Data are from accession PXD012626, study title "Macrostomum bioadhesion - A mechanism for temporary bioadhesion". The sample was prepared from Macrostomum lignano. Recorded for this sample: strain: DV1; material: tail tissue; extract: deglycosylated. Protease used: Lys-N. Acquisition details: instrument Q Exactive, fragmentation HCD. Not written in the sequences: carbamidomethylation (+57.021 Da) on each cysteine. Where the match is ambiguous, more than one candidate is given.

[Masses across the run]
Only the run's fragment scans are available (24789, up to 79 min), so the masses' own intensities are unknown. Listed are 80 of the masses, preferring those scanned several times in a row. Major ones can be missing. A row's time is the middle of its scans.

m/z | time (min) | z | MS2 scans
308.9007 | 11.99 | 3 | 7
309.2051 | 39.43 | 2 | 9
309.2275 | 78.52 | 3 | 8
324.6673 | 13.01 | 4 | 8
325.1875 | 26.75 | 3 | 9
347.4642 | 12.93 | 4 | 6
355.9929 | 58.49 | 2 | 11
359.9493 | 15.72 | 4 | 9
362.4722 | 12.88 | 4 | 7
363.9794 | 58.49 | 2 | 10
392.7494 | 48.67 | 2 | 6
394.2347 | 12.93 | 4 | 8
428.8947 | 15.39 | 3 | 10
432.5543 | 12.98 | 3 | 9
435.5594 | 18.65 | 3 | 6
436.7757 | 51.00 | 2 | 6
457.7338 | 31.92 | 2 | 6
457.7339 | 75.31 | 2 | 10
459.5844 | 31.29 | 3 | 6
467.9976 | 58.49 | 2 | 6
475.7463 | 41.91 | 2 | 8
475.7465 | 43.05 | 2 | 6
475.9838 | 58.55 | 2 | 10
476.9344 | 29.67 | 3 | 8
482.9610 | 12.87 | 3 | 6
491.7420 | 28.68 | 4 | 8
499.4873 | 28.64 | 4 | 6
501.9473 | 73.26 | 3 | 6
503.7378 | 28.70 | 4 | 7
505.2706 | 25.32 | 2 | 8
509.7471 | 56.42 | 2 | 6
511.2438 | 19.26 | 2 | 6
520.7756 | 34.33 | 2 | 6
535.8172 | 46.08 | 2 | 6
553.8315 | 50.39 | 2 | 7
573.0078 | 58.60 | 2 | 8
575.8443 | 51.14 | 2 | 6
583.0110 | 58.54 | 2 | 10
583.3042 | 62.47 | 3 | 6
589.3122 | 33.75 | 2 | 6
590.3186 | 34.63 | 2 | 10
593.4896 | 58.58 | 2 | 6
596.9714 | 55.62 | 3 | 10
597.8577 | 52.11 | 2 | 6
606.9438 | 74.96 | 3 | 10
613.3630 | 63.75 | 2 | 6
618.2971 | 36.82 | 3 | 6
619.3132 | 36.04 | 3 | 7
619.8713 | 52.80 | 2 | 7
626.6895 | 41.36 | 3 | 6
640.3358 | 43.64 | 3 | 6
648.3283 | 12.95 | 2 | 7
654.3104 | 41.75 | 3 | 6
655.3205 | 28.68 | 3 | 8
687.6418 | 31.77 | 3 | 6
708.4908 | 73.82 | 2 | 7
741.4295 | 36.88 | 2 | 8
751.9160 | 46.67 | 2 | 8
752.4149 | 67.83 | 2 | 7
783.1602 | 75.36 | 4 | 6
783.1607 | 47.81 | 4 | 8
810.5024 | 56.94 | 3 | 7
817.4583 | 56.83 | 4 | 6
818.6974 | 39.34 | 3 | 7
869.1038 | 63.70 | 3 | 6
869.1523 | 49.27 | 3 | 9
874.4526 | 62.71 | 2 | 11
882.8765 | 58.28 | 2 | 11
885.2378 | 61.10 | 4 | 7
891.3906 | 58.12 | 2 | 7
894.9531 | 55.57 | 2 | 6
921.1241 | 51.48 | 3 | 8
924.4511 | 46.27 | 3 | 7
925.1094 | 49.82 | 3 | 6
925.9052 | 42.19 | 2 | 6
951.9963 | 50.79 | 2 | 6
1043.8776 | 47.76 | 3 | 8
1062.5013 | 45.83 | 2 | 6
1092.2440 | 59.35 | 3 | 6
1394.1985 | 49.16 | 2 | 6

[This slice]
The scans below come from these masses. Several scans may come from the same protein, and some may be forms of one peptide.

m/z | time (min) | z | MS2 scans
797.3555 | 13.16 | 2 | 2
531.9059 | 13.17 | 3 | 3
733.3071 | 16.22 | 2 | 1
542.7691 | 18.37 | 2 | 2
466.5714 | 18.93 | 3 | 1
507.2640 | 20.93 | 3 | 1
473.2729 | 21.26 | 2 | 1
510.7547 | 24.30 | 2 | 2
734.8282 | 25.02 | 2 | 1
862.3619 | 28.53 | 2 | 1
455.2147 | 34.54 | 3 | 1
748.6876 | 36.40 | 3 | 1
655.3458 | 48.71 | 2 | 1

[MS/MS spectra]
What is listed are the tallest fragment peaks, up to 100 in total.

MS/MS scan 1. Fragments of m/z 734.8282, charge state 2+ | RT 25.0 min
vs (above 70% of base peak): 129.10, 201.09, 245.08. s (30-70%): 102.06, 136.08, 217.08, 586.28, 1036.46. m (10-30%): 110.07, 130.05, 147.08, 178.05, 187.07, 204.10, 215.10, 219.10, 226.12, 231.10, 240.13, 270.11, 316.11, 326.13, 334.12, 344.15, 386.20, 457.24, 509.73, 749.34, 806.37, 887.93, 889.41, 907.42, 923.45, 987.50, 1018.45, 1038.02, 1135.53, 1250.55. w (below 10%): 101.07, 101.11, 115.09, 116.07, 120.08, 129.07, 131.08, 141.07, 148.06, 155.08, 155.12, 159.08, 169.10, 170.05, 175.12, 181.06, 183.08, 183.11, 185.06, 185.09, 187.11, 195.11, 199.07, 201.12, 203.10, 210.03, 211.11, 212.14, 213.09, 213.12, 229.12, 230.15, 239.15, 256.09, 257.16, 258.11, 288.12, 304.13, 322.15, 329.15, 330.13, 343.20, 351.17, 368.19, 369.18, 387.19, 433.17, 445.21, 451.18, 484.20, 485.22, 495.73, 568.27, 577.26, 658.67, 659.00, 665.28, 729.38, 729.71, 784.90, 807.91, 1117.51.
Annotation: 219.10: y2 +EA, 334.12: y3 +D, 257.16: b2 +KQ, 386.20: b3 +E, 457.24: b4 +A, 586.28: b5 +E, 749.34: b6 +Y, 806.37: b7 +G, 907.42: b8 +T, 1036.46: b9 +E, 1135.53: b10 +V, 568.27: b10^2+, 1250.55: b11 +D, 201.09: y2-H2O, 316.11: y3-H2O, 239.15: b2-H2O, 240.13: b2-NH3, 368.19: b3-H2O, 369.18: b3-NH3, 889.41: b8-H2O, 445.21: b8-H2O^2+, 1018.45: b9-H2O, 509.73: b9-H2O^2+, 1117.51: b10-H2O, 101.11: a1, 270.11: int GTE-H2O, 288.12: int GTE, 326.13: int EVD-H2O, 329.15: int QEA, 330.13: int EAE, 344.15: int EVD, 387.19: int GTEV, 451.18: int EYGT, 101.07: imm Q, 102.06: imm E, 136.08: imm Y
Sequences that fit:
- KQEAEYGTEVDEA: 99%
From: Late embryogenesis abundant protein (A0A1I8JBV7)

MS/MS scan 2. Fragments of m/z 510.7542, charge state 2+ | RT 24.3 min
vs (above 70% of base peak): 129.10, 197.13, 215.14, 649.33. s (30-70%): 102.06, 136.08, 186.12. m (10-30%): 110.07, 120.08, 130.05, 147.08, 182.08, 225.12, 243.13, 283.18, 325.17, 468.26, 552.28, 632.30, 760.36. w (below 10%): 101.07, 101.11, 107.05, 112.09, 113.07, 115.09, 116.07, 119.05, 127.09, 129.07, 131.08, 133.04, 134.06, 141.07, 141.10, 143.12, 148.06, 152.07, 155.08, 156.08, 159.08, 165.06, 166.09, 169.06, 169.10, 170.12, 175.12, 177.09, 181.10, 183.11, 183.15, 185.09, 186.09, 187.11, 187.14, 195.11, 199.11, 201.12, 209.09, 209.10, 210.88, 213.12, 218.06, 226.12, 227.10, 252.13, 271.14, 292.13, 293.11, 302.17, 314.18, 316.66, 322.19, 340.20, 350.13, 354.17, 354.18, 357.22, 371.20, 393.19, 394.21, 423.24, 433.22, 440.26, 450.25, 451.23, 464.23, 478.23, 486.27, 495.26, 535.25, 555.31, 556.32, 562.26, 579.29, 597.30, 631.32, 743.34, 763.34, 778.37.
Annotation: none
Sequences that fit: none found

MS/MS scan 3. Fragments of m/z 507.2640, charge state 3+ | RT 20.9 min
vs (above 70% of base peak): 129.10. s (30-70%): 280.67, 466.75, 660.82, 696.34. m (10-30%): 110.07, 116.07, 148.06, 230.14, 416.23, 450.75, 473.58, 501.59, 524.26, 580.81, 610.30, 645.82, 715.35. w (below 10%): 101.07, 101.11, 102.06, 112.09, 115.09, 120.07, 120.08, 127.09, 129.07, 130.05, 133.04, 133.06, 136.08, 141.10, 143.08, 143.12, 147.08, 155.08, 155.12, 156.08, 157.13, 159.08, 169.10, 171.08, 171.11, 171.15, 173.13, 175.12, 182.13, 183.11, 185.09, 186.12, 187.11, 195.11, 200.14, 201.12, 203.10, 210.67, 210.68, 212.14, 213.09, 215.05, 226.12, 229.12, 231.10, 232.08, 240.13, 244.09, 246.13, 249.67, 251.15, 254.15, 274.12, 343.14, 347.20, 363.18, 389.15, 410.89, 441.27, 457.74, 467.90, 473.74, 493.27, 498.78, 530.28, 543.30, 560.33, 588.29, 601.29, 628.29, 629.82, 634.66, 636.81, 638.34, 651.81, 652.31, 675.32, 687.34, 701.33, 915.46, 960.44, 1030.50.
Annotation: 120.07: y1 +T, 347.20: y3 +AR, 560.33: y5 +GR, 280.67: y5^2+, 466.75: y9^2+, 524.26: y10^2+ +D, 580.81: y11^2+ +L, 660.82: y12^2+ +C, 696.34: y13^2+ +A, 200.14: b2 +KA, 588.29: b5 +CLD, 675.32: b6 +S, 960.44: b9 +IGD, 102.06: y1-H2O, 543.30: y5-NH3, 715.35: y7-NH3, 915.46: y9-NH3, 457.74: y9-H2O^2+, 1030.50: y10-NH3, 651.81: y12-H2O^2+, 652.31: y12-NH3^2+, 687.34: y13-H2O^2+, 182.13: b2-H2O, 183.11: b2-NH3, 343.14: b3-NH3, 101.11: a1, 501.59: parent-NH3^3+, 143.12: int IG-CO, 171.11: int IG, 173.13: int SI-CO, 201.12: int SI, 229.12: int LD, 232.08: int AC, 246.13: int CL-CO, 274.12: int CL, 389.15: int CLD, 441.27: int GRAR, 112.09: imm R-NH3, 133.04: imm C(cam)
Sequences that fit:
- KACLDSIGDGRART: 90%
From: Isocitrate dehydrogenase [NAD] subunit, mitochondrial (BOX15_Mlig011831g1, A0A267EK99)

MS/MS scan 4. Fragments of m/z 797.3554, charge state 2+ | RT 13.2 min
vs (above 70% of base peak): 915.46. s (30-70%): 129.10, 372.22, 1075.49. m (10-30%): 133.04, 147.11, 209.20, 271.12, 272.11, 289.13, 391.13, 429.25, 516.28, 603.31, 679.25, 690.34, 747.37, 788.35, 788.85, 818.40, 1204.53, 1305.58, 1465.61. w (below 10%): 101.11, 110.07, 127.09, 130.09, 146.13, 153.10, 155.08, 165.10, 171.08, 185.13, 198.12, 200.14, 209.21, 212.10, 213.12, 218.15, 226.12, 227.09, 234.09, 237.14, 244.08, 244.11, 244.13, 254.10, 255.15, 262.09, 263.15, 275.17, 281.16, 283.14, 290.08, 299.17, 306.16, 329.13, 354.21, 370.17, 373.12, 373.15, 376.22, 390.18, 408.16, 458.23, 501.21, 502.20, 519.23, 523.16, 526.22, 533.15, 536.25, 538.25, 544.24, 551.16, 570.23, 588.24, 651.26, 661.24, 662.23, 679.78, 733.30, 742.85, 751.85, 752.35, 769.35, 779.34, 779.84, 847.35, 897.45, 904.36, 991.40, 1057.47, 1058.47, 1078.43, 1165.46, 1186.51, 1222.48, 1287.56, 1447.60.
Annotation: 147.11: y1 +K, 218.15: y2 +A, 275.17: y3 +G, 372.22: y4 +P, 429.25: y5 +G, 516.28: y6 +S, 603.31: y7 +S, 690.34: y8 +S, 747.37: y9 +G, 818.40: y10 +A, 915.46: y11 +P, 458.23: y11^2+, 1075.49: y12 +C, 538.25: y12^2+, 1204.53: y13 +E, 1305.58: y14 +T, 1465.61: y15 +C, 733.30: y15^2+, 289.13: b2 +KC, 390.18: b3 +T, 519.23: b4 +E, 679.25: b5 +C, 847.35: b7 +PA, 904.36: b8 +G, 991.40: b9 +S, 1078.43: b10 +S, 1165.46: b11 +S, 1222.48: b12 +G, 1447.60: b15 +PGA, 129.10: y1-H2O, 130.09: y1-NH3, 200.14: y2-H2O, 354.21: y4-H2O, 897.45: y11-H2O, 1057.47: y12-H2O, 1186.51: y13-H2O, 1287.56: y14-H2O, 271.12: b2-H2O, 272.11: b2-NH3, 373.15: b3-NH3, 501.21: b4-H2O, 502.20: b4-NH3, 661.24: b5-H2O, 662.23: b5-NH3, 679.78: b14-H2O^2+, 101.11: a1, 651.26: a5, 788.35: parent-H2O^2+, 788.85: parent-NH3^2+, 127.09: int GP-CO, 155.08: int GP, 212.10: int GPG, 226.12: int PAG, 234.09: int CT-CO, 244.08: int CT-H2O, 262.09: int CT, 283.14: int GPGA, 290.08: int EC, 329.13: int CPA, 373.12: int CTE-H2O, 391.13: int CTE, 551.16: int CTEC, 133.04: imm C(cam), 1058.47: y12-H2O isotope
Sequences that fit:
- KCTECPAGSSSGPGAK: 99%
From: Tyrosine-protein kinase ephrin type A/B receptor-like domain-containing protein (BOX15_Mlig000890g4, A0A267FZ56)

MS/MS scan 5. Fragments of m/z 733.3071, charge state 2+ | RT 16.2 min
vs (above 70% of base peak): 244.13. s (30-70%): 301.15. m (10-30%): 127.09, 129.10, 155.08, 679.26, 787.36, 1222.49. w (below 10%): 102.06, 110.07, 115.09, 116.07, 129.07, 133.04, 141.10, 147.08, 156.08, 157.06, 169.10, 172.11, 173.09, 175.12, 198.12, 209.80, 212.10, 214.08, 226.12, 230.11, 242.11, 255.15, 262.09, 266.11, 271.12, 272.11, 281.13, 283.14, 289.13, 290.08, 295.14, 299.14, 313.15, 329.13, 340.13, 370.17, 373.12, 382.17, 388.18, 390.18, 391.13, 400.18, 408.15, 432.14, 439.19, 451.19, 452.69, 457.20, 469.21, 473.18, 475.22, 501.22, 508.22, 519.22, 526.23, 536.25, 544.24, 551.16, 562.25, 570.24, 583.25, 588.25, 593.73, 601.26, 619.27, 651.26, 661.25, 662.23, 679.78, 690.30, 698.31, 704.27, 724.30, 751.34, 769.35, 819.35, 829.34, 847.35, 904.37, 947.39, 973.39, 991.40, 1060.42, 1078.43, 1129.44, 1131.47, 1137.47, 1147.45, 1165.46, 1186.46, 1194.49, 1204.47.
Against scan 4, the neutral mass is about 128.10 Da lighter. The peaks in common include scan 4's b4, b5, b7, b8, b9, b10, b11 and b12. Shifted by that mass: that scan's y3 to 147.08 (y2 here), y4 to 244.13 (y3 here), y5 to 301.15 (y4 here), y6 to 388.18 (y5 here), y7 to 475.22 (y6 here).
Annotation: 147.08: y2 +GA, 244.13: y3 +P, 301.15: y4 +G, 388.18: y5 +S, 475.22: y6 +S, 562.25: y7 +S, 619.27: y8 +G, 690.30: y9 +A, 787.36: y10 +P, 947.39: y11 +C, 289.13: b2 +KC, 390.18: b3 +T, 519.22: b4 +E, 679.26: b5 +C, 847.35: b7 +PA, 904.37: b8 +G, 452.69: b8^2+, 991.40: b9 +S, 1078.43: b10 +S, 1165.46: b11 +S, 1222.49: b12 +G, 129.07: y2-H2O, 226.12: y3-H2O, 283.14: y4-H2O, 370.17: y5-H2O, 457.20: y6-H2O, 544.24: y7-H2O, 601.26: y8-H2O, 769.35: y10-H2O, 271.12: b2-H2O, 272.11: b2-NH3, 501.22: b4-H2O, 661.25: b5-H2O, 662.23: b5-NH3, 829.34: b7-H2O, 973.39: b9-H2O, 1060.42: b10-H2O, 1147.45: b11-H2O, 1204.47: b12-H2O, 679.78: b14-H2O^2+, 651.26: a5, 819.35: a7, 1137.47: a11, 1194.49: a12, 724.30: parent-H2O^2+, 127.09: int GP-CO, 141.10: int PA-CO, 155.08: int GP, 169.10: int PA, 212.10: int GPG, 242.11: int SGP, 262.09: int CT, 290.08: int EC, 299.14: int SGPG, 313.15: int PAGS, 329.13: int CPA, 373.12: int CTE-H2O, 391.13: int CTE, 400.18: int PAGSS, 551.16: int CTEC, 102.06: imm E, 133.04: imm C(cam)
Sequences that fit:
- KCTECPAGSSSGPGA: 99%
From: Tyrosine-protein kinase ephrin type A/B receptor-like domain-containing protein (BOX15_Mlig000890g4, A0A267FZ56)

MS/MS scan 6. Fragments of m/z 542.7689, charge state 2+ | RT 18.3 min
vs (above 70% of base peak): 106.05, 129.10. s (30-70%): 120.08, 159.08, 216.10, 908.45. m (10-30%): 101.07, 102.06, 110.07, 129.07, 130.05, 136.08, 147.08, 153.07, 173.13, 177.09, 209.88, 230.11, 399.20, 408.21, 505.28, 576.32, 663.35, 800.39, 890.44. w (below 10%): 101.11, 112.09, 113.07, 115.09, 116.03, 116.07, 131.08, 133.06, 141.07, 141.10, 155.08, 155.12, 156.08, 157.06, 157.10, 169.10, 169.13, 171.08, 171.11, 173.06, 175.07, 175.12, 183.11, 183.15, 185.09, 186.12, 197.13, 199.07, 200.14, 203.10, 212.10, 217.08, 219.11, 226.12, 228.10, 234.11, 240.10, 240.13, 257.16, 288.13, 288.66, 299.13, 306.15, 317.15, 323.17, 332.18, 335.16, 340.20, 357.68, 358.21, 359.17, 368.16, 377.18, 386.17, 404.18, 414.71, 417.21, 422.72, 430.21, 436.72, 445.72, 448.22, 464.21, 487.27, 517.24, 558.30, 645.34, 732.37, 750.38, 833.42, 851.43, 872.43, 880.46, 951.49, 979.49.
Annotation: 106.05: y1 +S, 177.09: y2 +A, 234.11: y3 +G, 335.16: y4 +T, 200.14: b2 +KA, 257.16: b3 +G, 358.21: b4 +T, 505.28: b5 +F, 576.32: b6 +A, 288.66: b6^2+, 663.35: b7 +S, 332.18: b7^2+, 750.38: b8 +S, 851.43: b9 +T, 908.45: b10 +G, 979.49: b11 +A, 159.08: y2-H2O, 216.10: y3-H2O, 317.15: y4-H2O, 404.18: y5-H2O, 183.11: b2-NH3, 240.13: b3-NH3, 340.20: b4-H2O, 487.27: b5-H2O, 558.30: b6-H2O, 645.34: b7-H2O, 323.17: b7-H2O^2+, 732.37: b8-H2O, 833.42: b9-H2O, 417.21: b9-H2O^2+, 890.44: b10-H2O, 445.72: b10-H2O^2+, 101.11: a1, 880.46: a10, 951.49: a11, 101.07: int AG-CO, 129.07: int AG, 147.08: int SS-CO, 157.06: int SS-H2O, 175.07: int SS, 212.10: int AGT-H2O, 219.11: int FA, 230.11: int AGT, 288.13: int GTF-H2O, 306.15: int GTF, 377.18: int AGTF, 120.08: imm F
Sequences that fit:
- KAGTFASSTGAS: 99%
From: Tyrosine-protein kinase ephrin type A/B receptor-like domain-containing protein (BOX15_Mlig000890g4, A0A267FZ56)

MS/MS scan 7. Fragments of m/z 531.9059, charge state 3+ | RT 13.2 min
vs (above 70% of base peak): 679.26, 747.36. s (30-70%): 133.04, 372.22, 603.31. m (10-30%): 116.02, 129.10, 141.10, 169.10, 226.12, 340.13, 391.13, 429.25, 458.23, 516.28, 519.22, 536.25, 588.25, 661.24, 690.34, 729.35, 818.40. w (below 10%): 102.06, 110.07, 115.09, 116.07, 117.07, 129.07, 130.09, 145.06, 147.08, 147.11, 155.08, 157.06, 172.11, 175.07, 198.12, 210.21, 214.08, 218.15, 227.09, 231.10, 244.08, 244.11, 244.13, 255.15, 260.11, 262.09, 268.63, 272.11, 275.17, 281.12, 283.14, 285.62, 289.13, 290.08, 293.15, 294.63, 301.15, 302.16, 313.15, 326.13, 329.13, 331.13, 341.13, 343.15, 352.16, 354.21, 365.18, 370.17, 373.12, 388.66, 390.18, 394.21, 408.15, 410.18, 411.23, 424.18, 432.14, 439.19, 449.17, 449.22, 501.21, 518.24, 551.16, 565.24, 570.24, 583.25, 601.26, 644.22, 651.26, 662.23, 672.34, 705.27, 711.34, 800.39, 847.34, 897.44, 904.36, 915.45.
Same neutral mass as scan 4, in a different charge state and at about the same time. The peaks in common include that scan's y5, y6, y7, y8, y9, y10, y11 and y11^2+.
Annotation: 147.11: y1 +K, 218.15: y2 +A, 275.17: y3 +G, 372.22: y4 +P, 429.25: y5 +G, 516.28: y6 +S, 603.31: y7 +S, 302.16: y7^2+, 690.34: y8 +S, 747.36: y9 +G, 818.40: y10 +A, 915.45: y11 +P, 458.23: y11^2+, 289.13: b2 +KC, 390.18: b3 +T, 519.22: b4 +E, 260.11: b4^2+, 679.26: b5 +C, 340.13: b5^2+, 388.66: b6^2+ +P, 847.34: b7 +A, 424.18: b7^2+, 904.36: b8 +G, 129.10: y1-H2O, 130.09: y1-NH3, 354.21: y4-H2O, 293.15: y7-H2O^2+, 672.34: y8-H2O, 729.35: y9-H2O, 365.18: y9-H2O^2+, 800.39: y10-H2O, 897.44: y11-H2O, 449.22: y11-H2O^2+, 272.11: b2-NH3, 501.21: b4-H2O, 661.24: b5-H2O, 662.23: b5-NH3, 331.13: b5-H2O^2+, 651.26: a5, 117.07: int GS-CO, 129.07: int AG, 141.10: int PA-CO, 145.06: int GS, 147.08: int SS-CO, 155.08: int GP, 157.06: int SS-H2O, 169.10: int PA, 175.07: int SS, 226.12: int PAG, 231.10: int TE, 244.08: int CT-H2O, 262.09: int CT, 283.14: int GPGA, 290.08: int EC, 313.15: int PAGS, 329.13: int CPA, 373.12: int CTE-H2O, 391.13: int CTE, 551.16: int CTEC, 102.06: imm E, 133.04: imm C(cam)
Sequences that fit:
- KCTECPAGSSSGPGAK: 99%
From: Tyrosine-protein kinase ephrin type A/B receptor-like domain-containing protein (BOX15_Mlig000890g4, A0A267FZ56)

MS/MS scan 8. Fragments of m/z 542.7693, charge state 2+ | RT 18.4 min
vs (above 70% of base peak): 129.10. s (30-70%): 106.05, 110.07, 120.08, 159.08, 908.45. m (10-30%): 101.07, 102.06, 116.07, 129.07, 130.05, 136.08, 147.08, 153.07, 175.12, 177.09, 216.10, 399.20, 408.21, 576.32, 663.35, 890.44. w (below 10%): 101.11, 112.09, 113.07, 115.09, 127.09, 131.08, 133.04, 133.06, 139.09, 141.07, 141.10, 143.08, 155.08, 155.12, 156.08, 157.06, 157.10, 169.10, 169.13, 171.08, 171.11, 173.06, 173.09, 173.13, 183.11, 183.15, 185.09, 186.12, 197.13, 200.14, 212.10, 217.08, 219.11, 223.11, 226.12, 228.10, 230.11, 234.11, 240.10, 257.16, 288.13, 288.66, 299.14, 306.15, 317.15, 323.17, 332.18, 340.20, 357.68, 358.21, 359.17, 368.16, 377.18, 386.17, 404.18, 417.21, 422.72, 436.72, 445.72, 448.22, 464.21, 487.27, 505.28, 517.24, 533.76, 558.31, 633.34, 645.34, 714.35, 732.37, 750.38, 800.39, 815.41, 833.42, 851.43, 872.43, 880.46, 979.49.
The same precursor as scan 6 and at about the same time. Recurring here: that scan's b7^2+, b8, b9, b10, b11, y1, y2 and y3.
Annotation: 106.05: y1 +S, 177.09: y2 +A, 234.11: y3 +G, 200.14: b2 +KA, 257.16: b3 +G, 358.21: b4 +T, 505.28: b5 +F, 576.32: b6 +A, 288.66: b6^2+, 663.35: b7 +S, 332.18: b7^2+, 750.38: b8 +S, 851.43: b9 +T, 908.45: b10 +G, 979.49: b11 +A, 159.08: y2-H2O, 216.10: y3-H2O, 317.15: y4-H2O, 404.18: y5-H2O, 183.11: b2-NH3, 340.20: b4-H2O, 487.27: b5-H2O, 558.31: b6-H2O, 645.34: b7-H2O, 323.17: b7-H2O^2+, 732.37: b8-H2O, 833.42: b9-H2O, 417.21: b9-H2O^2+, 890.44: b10-H2O, 445.72: b10-H2O^2+, 101.11: a1, 880.46: a10, 533.76: parent-H2O^2+, 101.07: int AG-CO, 129.07: int AG, 212.10: int AGT-H2O, 219.11: int FA, 230.11: int AGT, 288.13: int GTF-H2O, 306.15: int GTF, 377.18: int AGTF, 120.08: imm F
Sequences that fit:
- KAGTFASSTGAS: 99%
From: Tyrosine-protein kinase ephrin type A/B receptor-like domain-containing protein (BOX15_Mlig000890g4, A0A267FZ56)

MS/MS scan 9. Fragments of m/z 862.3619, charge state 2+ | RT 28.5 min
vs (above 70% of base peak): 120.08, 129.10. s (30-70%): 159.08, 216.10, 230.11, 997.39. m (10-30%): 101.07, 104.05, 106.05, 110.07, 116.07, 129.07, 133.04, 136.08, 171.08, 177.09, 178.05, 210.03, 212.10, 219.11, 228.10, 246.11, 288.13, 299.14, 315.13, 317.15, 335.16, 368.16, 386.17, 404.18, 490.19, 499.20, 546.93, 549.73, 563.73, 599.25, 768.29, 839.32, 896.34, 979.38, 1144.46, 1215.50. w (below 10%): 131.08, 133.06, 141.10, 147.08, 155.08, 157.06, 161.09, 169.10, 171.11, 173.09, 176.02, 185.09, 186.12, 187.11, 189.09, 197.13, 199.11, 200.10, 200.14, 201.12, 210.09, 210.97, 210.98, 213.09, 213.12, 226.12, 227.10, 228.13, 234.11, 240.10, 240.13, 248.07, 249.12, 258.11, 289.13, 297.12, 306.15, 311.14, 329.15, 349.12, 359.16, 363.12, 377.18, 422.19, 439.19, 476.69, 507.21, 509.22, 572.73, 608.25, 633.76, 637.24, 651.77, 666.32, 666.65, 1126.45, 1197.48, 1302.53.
Annotation: 106.05: y1 +S, 177.09: y2 +A, 234.11: y3 +G, 335.16: y4 +T, 422.19: y5 +S, 509.22: y6 +S, 289.13: b2 +KC, 637.24: b5 +TSC, 768.29: b6 +M, 839.32: b7 +A, 896.34: b8 +G, 997.39: b9 +T, 499.20: b9^2+, 1144.46: b10 +F, 572.73: b10^2+, 1215.50: b11 +A, 608.25: b11^2+, 1302.53: b12 +S, 651.77: b12^2+, 159.08: y2-H2O, 216.10: y3-H2O, 317.15: y4-H2O, 404.18: y5-H2O, 979.38: b9-H2O, 490.19: b9-H2O^2+, 1126.45: b10-H2O, 563.73: b10-H2O^2+, 1197.48: b11-H2O, 599.25: b11-H2O^2+, 101.07: int AG-CO, 129.07: int AG, 161.09: int TS-CO, 171.08: int TS-H2O, 189.09: int TS, 212.10: int AGT-H2O, 219.11: int FA, 228.10: int ASS-H2O, 230.11: int AGT, 246.11: int ASS, 248.07: int SC, 249.12: int TF, 288.13: int GTF-H2O, 306.15: int GTF, 349.12: int CTS, 363.12: int CMA, 377.18: int AGTF, 104.05: imm M, 120.08: imm F, 133.04: imm C(cam)
Sequences that fit:
- KCTSCMAGTFASSTGAS: 99%
From: Tyrosine-protein kinase ephrin type A/B receptor-like domain-containing protein (BOX15_Mlig000890g4, A0A267FZ56)

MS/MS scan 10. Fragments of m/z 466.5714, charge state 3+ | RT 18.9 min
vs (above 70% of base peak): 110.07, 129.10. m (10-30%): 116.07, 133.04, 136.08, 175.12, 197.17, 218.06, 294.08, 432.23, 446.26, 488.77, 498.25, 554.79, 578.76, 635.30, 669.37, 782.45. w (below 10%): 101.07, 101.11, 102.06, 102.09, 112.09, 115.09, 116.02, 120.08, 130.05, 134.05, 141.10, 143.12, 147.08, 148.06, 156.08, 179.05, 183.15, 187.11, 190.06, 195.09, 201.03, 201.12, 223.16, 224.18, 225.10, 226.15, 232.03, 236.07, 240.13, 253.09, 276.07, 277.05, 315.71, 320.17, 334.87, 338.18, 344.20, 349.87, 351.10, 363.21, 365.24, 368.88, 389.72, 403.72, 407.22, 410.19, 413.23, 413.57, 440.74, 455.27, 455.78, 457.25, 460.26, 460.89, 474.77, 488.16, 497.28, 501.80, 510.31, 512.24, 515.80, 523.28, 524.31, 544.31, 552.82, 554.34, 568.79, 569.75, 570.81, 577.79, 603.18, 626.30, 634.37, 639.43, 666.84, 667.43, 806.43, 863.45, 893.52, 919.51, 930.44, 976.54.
Annotation: 134.05: y1 +D, 294.08: y2 +C, 351.10: y3 +G, 488.16: y4 +H, 603.18: y5 +D, 578.76: y10^2+, 635.30: y11^2+ +L, 455.78: b8^2+, 524.31: b9^2+ +H, 552.82: b10^2+ +G, 276.07: y2-H2O, 569.75: y10-H2O^2+, 626.30: y11-H2O^2+, 224.18: b2-H2O, 141.10: b3-H2O^2+, 893.52: b8-NH3, 515.80: b9-NH3^2+, 544.31: b10-NH3^2+, 101.11: a1, 460.89: parent-NH3^3+, 455.27: int LGQR, 101.07: imm Q, 110.07: imm H, 112.09: imm R-NH3, 133.04: imm C(cam)
Sequences that fit:
- KLGQRLVDHGCD: 99%
From: Barrier-to-autointegration factor-like protein (A0A1I8IR36)

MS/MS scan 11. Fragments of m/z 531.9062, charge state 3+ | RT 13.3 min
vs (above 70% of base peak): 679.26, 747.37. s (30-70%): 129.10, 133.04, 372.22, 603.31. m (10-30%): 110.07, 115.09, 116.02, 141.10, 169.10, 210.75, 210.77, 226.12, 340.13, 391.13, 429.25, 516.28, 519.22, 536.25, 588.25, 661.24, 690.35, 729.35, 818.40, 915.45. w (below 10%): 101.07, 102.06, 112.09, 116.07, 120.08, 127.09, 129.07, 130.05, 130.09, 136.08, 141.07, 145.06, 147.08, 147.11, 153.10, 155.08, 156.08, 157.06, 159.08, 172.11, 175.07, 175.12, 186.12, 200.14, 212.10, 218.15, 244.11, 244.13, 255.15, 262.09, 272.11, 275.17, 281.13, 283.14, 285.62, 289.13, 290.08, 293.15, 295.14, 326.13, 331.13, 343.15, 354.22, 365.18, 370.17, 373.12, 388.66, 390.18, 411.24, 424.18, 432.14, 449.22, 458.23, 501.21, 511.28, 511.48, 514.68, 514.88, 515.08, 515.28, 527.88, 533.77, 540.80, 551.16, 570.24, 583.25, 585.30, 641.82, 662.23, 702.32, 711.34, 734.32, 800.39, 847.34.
The same neutral mass as scan 4, at another charge and at about the same time. Shared peaks include that scan's y5, y6, y7, y8, y9, y10, y11 and y11^2+.
Annotation: 147.11: y1 +K, 218.15: y2 +A, 275.17: y3 +G, 372.22: y4 +P, 429.25: y5 +G, 516.28: y6 +S, 603.31: y7 +S, 690.35: y8 +S, 747.37: y9 +G, 818.40: y10 +A, 915.45: y11 +P, 458.23: y11^2+, 289.13: b2 +KC, 390.18: b3 +T, 519.22: b4 +E, 679.26: b5 +C, 340.13: b5^2+, 388.66: b6^2+ +P, 847.34: b7 +A, 424.18: b7^2+, 129.10: y1-H2O, 130.09: y1-NH3, 200.14: y2-H2O, 354.22: y4-H2O, 585.30: y7-H2O, 293.15: y7-H2O^2+, 729.35: y9-H2O, 365.18: y9-H2O^2+, 800.39: y10-H2O, 449.22: y11-H2O^2+, 272.11: b2-NH3, 501.21: b4-H2O, 661.24: b5-H2O, 662.23: b5-NH3, 331.13: b5-H2O^2+, 101.07: int AG-CO, 127.09: int GP-CO, 129.07: int AG, 141.10: int PA-CO, 145.06: int GS, 147.08: int SS-CO, 155.08: int GP, 157.06: int SS-H2O, 169.10: int PA, 175.07: int SS, 212.10: int GPG, 226.12: int PAG, 262.09: int CT, 283.14: int GPGA, 290.08: int EC, 373.12: int CTE-H2O, 391.13: int CTE, 551.16: int CTEC, 102.06: imm E, 133.04: imm C(cam)
Sequences that fit:
- KCTECPAGSSSGPGAK: 99%
From: Tyrosine-protein kinase ephrin type A/B receptor-like domain-containing protein (BOX15_Mlig000890g4, A0A267FZ56)

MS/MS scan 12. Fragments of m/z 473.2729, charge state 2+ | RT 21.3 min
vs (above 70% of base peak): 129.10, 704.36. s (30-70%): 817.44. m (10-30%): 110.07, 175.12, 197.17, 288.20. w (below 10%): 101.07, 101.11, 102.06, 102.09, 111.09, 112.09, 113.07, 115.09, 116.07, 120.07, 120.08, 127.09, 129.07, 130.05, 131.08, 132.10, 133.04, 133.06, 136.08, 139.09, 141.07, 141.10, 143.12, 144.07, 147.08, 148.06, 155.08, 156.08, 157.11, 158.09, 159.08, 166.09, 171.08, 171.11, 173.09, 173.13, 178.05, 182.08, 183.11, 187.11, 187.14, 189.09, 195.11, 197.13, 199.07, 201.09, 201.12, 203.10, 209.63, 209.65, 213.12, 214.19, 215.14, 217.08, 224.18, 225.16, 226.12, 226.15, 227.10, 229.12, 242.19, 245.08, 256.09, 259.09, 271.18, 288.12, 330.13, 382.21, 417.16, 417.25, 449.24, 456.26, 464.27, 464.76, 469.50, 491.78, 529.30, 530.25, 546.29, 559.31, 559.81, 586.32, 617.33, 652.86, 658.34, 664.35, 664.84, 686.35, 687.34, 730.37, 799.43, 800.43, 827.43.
Annotation: 175.12: y1 +R, 288.20: y2 +L, 417.25: y3 +E, 546.29: y4 +E, 617.33: y5 +A, 704.36: y6 +S, 817.44: y7 +L, 242.19: b2 +KL, 529.30: b5 +SAE, 658.34: b6 +E, 157.11: y1-H2O, 158.09: y1-NH3, 271.18: y2-NH3, 686.35: y6-H2O, 687.34: y6-NH3, 799.43: y7-H2O, 224.18: b2-H2O, 225.16: b2-NH3, 101.11: a1, 214.19: a2, 464.27: parent-H2O^2+, 464.76: parent-NH3^2+, 131.08: int SA-CO, 141.07: int SA-H2O, 159.08: int SA, 173.09: int AE-CO, 173.13: int LS-CO, 183.11: int LS-H2O, 201.09: int AE, 201.12: int LS, 259.09: int EE, 288.12: int SAE, 330.13: int AEE, 417.16: int SAEE, 102.06: imm E, 112.09: imm R-NH3
Sequences that fit:
- KLSAEELR: 99%
From: Late embryogenesis abundant protein (A0A1I8JBV7)

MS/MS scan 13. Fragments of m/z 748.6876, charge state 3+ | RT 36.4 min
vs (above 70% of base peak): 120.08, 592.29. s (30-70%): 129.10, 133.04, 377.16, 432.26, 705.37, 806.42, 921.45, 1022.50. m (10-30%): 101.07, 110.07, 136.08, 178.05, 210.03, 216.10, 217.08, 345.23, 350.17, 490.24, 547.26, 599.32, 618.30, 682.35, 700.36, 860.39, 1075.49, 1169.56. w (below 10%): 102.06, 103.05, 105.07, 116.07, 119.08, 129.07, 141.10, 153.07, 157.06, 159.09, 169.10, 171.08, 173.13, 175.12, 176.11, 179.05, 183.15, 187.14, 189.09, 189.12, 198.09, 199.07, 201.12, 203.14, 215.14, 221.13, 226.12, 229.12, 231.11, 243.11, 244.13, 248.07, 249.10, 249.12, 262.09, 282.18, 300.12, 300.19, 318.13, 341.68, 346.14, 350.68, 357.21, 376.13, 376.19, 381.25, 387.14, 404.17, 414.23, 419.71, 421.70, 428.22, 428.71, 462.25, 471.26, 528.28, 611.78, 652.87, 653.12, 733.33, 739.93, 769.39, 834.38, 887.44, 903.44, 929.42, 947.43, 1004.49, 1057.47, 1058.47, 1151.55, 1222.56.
Annotation: 189.12: y2 +VA, 345.23: y3 +R, 432.26: y4 +S, 592.29: y5 +C, 705.37: y6 +I, 806.42: y7 +T, 921.45: y8 +D, 1022.50: y9 +T, 1169.56: y10 +F, 1058.47: y20^2+, 244.13: b2 +KD, 357.21: b3 +L, 414.23: b4 +G, 471.26: b5 +G, 528.28: b6 +G, 599.32: b7 +A, 700.36: b8 +T, 350.68: b8^2+, 860.39: b9 +C, 947.43: b10 +S, 1075.49: b11 +Q, 1222.56: b12 +F, 611.78: b12^2+, 903.44: y8-H2O, 1004.49: y9-H2O, 1151.55: y10-H2O, 226.12: b2-H2O, 682.35: b8-H2O, 341.68: b8-H2O^2+, 421.70: b9-H2O^2+, 929.42: b10-H2O, 1057.47: b11-H2O, 129.07: int GA, 187.14: int TI-CO, 189.09: int TD-CO, 198.09: int SQ-H2O, 199.07: int TD-H2O, 201.12: int DL-CO, 215.14: int TI, 216.10: int SQ, 217.08: int TD, 221.13: int FT-CO, 229.12: int DL, 231.11: int FT-H2O, 243.11: int GGGA, 248.07: int CS, 249.12: int FT, 262.09: int TC, 300.12: int TDT-H2O, 318.13: int TDT, 376.13: int CSQ, 404.17: int CSR, 101.07: imm Q, 120.08: imm F, 133.04: imm C(cam)
Sequences that fit:
- KDLGGGATCSQFTDTICSRVA: 99%
From: Isocitrate dehydrogenase [NAD] subunit, mitochondrial (BOX15_Mlig011831g1, A0A267EK99)

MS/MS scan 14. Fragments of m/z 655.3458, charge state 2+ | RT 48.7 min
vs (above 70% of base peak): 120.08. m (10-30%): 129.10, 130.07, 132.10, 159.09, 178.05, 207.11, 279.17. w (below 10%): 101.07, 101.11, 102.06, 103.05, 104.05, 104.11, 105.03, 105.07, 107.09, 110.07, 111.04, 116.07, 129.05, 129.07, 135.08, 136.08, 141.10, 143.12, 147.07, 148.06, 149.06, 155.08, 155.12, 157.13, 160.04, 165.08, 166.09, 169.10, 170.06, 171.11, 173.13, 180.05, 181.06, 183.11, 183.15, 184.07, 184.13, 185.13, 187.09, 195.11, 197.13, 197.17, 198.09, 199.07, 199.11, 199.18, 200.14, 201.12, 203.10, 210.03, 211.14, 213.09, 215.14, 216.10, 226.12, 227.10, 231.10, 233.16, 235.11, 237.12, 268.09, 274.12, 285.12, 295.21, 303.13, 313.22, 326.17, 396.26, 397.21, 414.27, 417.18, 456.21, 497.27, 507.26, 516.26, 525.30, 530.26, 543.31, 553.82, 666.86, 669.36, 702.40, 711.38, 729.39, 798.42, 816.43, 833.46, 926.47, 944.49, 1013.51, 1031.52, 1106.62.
Annotation: 132.10: y1 +L, 279.17: y2 +F, 200.14: b2 +KA, 313.22: b3 +L, 414.27: b4 +T, 543.31: b5 +E, 729.39: b6 +W, 816.43: b7 +S, 944.49: b8 +Q, 1031.52: b9 +S, 516.26: b9^2+, 183.11: b2-NH3, 295.21: b3-H2O, 396.26: b4-H2O, 525.30: b5-H2O, 711.38: b6-H2O, 798.42: b7-H2O, 926.47: b8-H2O, 1013.51: b9-H2O, 507.26: b9-H2O^2+, 101.11: a1, 157.13: int AL-CO, 185.13: int AL, 197.13: int LT-H2O, 198.09: int SQ-H2O, 203.10: int TE-CO, 207.11: int SF-CO, 213.09: int TE-H2O, 215.14: int LT, 216.10: int SQ, 231.10: int TE, 235.11: int SF, 274.12: int WS, 285.12: int SQS-H2O, 303.13: int SQS, 417.18: int TEW, 530.26: int LTEW, 101.07: imm Q, 102.06: imm E, 120.08: imm F, 159.09: imm W
Sequences that fit:
- KALTEWSQSFL: 99%
From: Barrier-to-autointegration factor-like protein (A0A1I8IR36)

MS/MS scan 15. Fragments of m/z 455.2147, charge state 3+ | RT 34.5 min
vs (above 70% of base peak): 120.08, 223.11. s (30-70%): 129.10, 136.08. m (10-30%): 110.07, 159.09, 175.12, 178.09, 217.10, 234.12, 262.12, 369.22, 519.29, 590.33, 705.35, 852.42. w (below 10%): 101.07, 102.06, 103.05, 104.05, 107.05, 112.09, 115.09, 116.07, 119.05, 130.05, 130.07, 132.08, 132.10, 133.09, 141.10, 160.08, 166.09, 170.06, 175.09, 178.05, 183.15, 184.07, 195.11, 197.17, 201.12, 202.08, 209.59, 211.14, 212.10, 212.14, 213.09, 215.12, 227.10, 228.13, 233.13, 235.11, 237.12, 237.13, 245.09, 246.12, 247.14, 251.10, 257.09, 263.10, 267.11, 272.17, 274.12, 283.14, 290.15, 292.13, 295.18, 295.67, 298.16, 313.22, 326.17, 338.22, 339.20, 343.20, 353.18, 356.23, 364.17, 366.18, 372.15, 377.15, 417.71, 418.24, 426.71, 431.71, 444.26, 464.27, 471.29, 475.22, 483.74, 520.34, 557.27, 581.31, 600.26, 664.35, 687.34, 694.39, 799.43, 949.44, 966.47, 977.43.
Annotation: 175.12: y1 +R, 290.15: y2 +D, 418.24: y3 +K, 519.29: y4 +T, 590.33: y5 +A, 295.67: y5^2+, 705.35: y6 +D, 353.18: y6^2+, 852.42: y7 +F, 426.71: y7^2+, 966.47: y8 +N, 483.74: y8^2+, 557.27: y9^2+ +F, 251.10: b2 +SY, 687.34: y6-H2O, 417.71: y7-H2O^2+, 949.44: y8-NH3, 475.22: y8-NH3^2+, 223.11: a2, 234.12: int FN-CO, 235.11: int FD-CO, 262.12: int FN, 263.10: int FD, 377.15: int NFD, 112.09: imm R-NH3, 120.08: imm F, 136.08: imm Y
Sequences that fit:
- SYFNFDATKDR: 99%
From: Tyrosine-protein kinase ephrin type A/B receptor-like domain-containing protein (BOX15_Mlig000890g4, A0A267FZ56)

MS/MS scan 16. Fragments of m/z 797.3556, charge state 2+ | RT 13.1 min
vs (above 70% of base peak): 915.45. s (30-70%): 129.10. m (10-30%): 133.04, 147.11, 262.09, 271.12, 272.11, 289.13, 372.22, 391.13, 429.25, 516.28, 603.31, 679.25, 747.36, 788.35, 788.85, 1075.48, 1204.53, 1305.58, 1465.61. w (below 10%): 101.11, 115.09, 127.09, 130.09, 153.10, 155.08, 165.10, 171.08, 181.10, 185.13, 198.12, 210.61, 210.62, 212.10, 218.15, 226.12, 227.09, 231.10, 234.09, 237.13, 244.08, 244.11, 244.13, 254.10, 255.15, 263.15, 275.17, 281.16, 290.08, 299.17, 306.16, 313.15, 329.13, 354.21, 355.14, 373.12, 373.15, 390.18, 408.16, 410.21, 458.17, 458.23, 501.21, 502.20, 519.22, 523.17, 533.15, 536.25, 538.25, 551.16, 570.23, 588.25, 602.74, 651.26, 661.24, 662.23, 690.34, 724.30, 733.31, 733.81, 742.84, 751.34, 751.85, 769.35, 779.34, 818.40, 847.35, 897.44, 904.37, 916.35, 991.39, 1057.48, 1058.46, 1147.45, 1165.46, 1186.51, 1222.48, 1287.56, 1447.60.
The same neutral mass as scan 11, at another charge and at about the same time. Shared peaks include that scan's y5, y6, y7, y8, y9, y10, y11 and y11^2+.
Annotation: 147.11: y1 +K, 218.15: y2 +A, 275.17: y3 +G, 372.22: y4 +P, 429.25: y5 +G, 516.28: y6 +S, 603.31: y7 +S, 690.34: y8 +S, 747.36: y9 +G, 818.40: y10 +A, 915.45: y11 +P, 458.23: y11^2+, 1075.48: y12 +C, 538.25: y12^2+, 1204.53: y13 +E, 1305.58: y14 +T, 1465.61: y15 +C, 733.31: y15^2+, 289.13: b2 +KC, 390.18: b3 +T, 519.22: b4 +E, 679.25: b5 +C, 847.35: b7 +PA, 904.37: b8 +G, 991.39: b9 +S, 1165.46: b11 +SS, 1222.48: b12 +G, 1447.60: b15 +PGA, 724.30: b15^2+, 129.10: y1-H2O, 130.09: y1-NH3, 354.21: y4-H2O, 897.44: y11-H2O, 1057.48: y12-H2O, 1058.46: y12-NH3, 1186.51: y13-H2O, 1287.56: y14-H2O, 271.12: b2-H2O, 272.11: b2-NH3, 373.15: b3-NH3, 501.21: b4-H2O, 502.20: b4-NH3, 661.24: b5-H2O, 662.23: b5-NH3, 1147.45: b11-H2O, 602.74: b12-H2O^2+, 101.11: a1, 651.26: a5, 788.35: parent-H2O^2+, 788.85: parent-NH3^2+, 127.09: int GP-CO, 155.08: int GP, 212.10: int GPG, 226.12: int PAG, 231.10: int TE, 234.09: int CT-CO, 244.08: int CT-H2O, 262.09: int CT, 290.08: int EC, 313.15: int PAGS, 329.13: int CPA, 373.12: int CTE-H2O, 391.13: int CTE, 458.17: int ECPA, 551.16: int CTEC, 133.04: imm C(cam), 733.81: y15^2+ isotope
Sequences that fit:
- KCTECPAGSSSGPGAK: 99%
From: Tyrosine-protein kinase ephrin type A/B receptor-like domain-containing protein (BOX15_Mlig000890g4, A0A267FZ56)

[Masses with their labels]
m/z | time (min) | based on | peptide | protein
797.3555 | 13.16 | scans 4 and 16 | KCTECPAGSSSGPGAK | Tyrosine-protein kinase ephrin type A/B receptor-like domain-containing protein (A0A267FZ56)
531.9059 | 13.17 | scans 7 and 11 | KCTECPAGSSSGPGAK | Tyrosine-protein kinase ephrin type A/B receptor-like domain-containing protein (A0A267FZ56)
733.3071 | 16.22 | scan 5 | KCTECPAGSSSGPGA | Tyrosine-protein kinase ephrin type A/B receptor-like domain-containing protein (A0A267FZ56)
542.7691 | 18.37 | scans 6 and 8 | KAGTFASSTGAS | Tyrosine-protein kinase ephrin type A/B receptor-like domain-containing protein (A0A267FZ56)
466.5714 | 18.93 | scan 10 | KLGQRLVDHGCD | Barrier-to-autointegration factor-like protein (A0A1I8IR36)
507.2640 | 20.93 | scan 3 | KACLDSIGDGRART | Isocitrate dehydrogenase [NAD] subunit, mitochondrial (A0A267EK99)
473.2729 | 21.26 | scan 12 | KLSAEELR | Late embryogenesis abundant protein (A0A1I8JBV7)
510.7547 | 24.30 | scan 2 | unassigned | -
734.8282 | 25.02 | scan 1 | KQEAEYGTEVDEA | Late embryogenesis abundant protein (A0A1I8JBV7)
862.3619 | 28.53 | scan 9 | KCTSCMAGTFASSTGAS | Tyrosine-protein kinase ephrin type A/B receptor-like domain-containing protein (A0A267FZ56)
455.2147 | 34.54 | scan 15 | SYFNFDATKDR | Tyrosine-protein kinase ephrin type A/B receptor-like domain-containing protein (A0A267FZ56)
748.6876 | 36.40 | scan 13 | KDLGGGATCSQFTDTICSRVA | Isocitrate dehydrogenase [NAD] subunit, mitochondrial (A0A267EK99)
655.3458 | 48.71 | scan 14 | KALTEWSQSFL | Barrier-to-autointegration factor-like protein (A0A1I8IR36)

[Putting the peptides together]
- Scans 1 and 12: 2 peptides of Late embryogenesis abundant protein (A0A1I8JBV7). These scans cover residues 38-58 of its 107 residues.
- Scans 3 and 13: 2 peptides of Isocitrate dehydrogenase [NAD] subunit, mitochondrial (BOX15_Mlig011831g1, A0A267EK99). These scans cover residues 336-370 of its 370 residues.
- Scans 4, 5, 6, 7, 8, 9, 11, 15 and 16: 5 peptides of Tyrosine-protein kinase ephrin type A/B receptor-like domain-containing protein (BOX15_Mlig000890g4, A0A267FZ56). These scans cover residues 92-102, 317-349 and 355-366 of its 1007 residues.
- Scans 10 and 14: 2 peptides of Barrier-to-autointegration factor-like protein (A0A1I8IR36). These scans cover residues 29-40 and 79-89 of its 89 residues.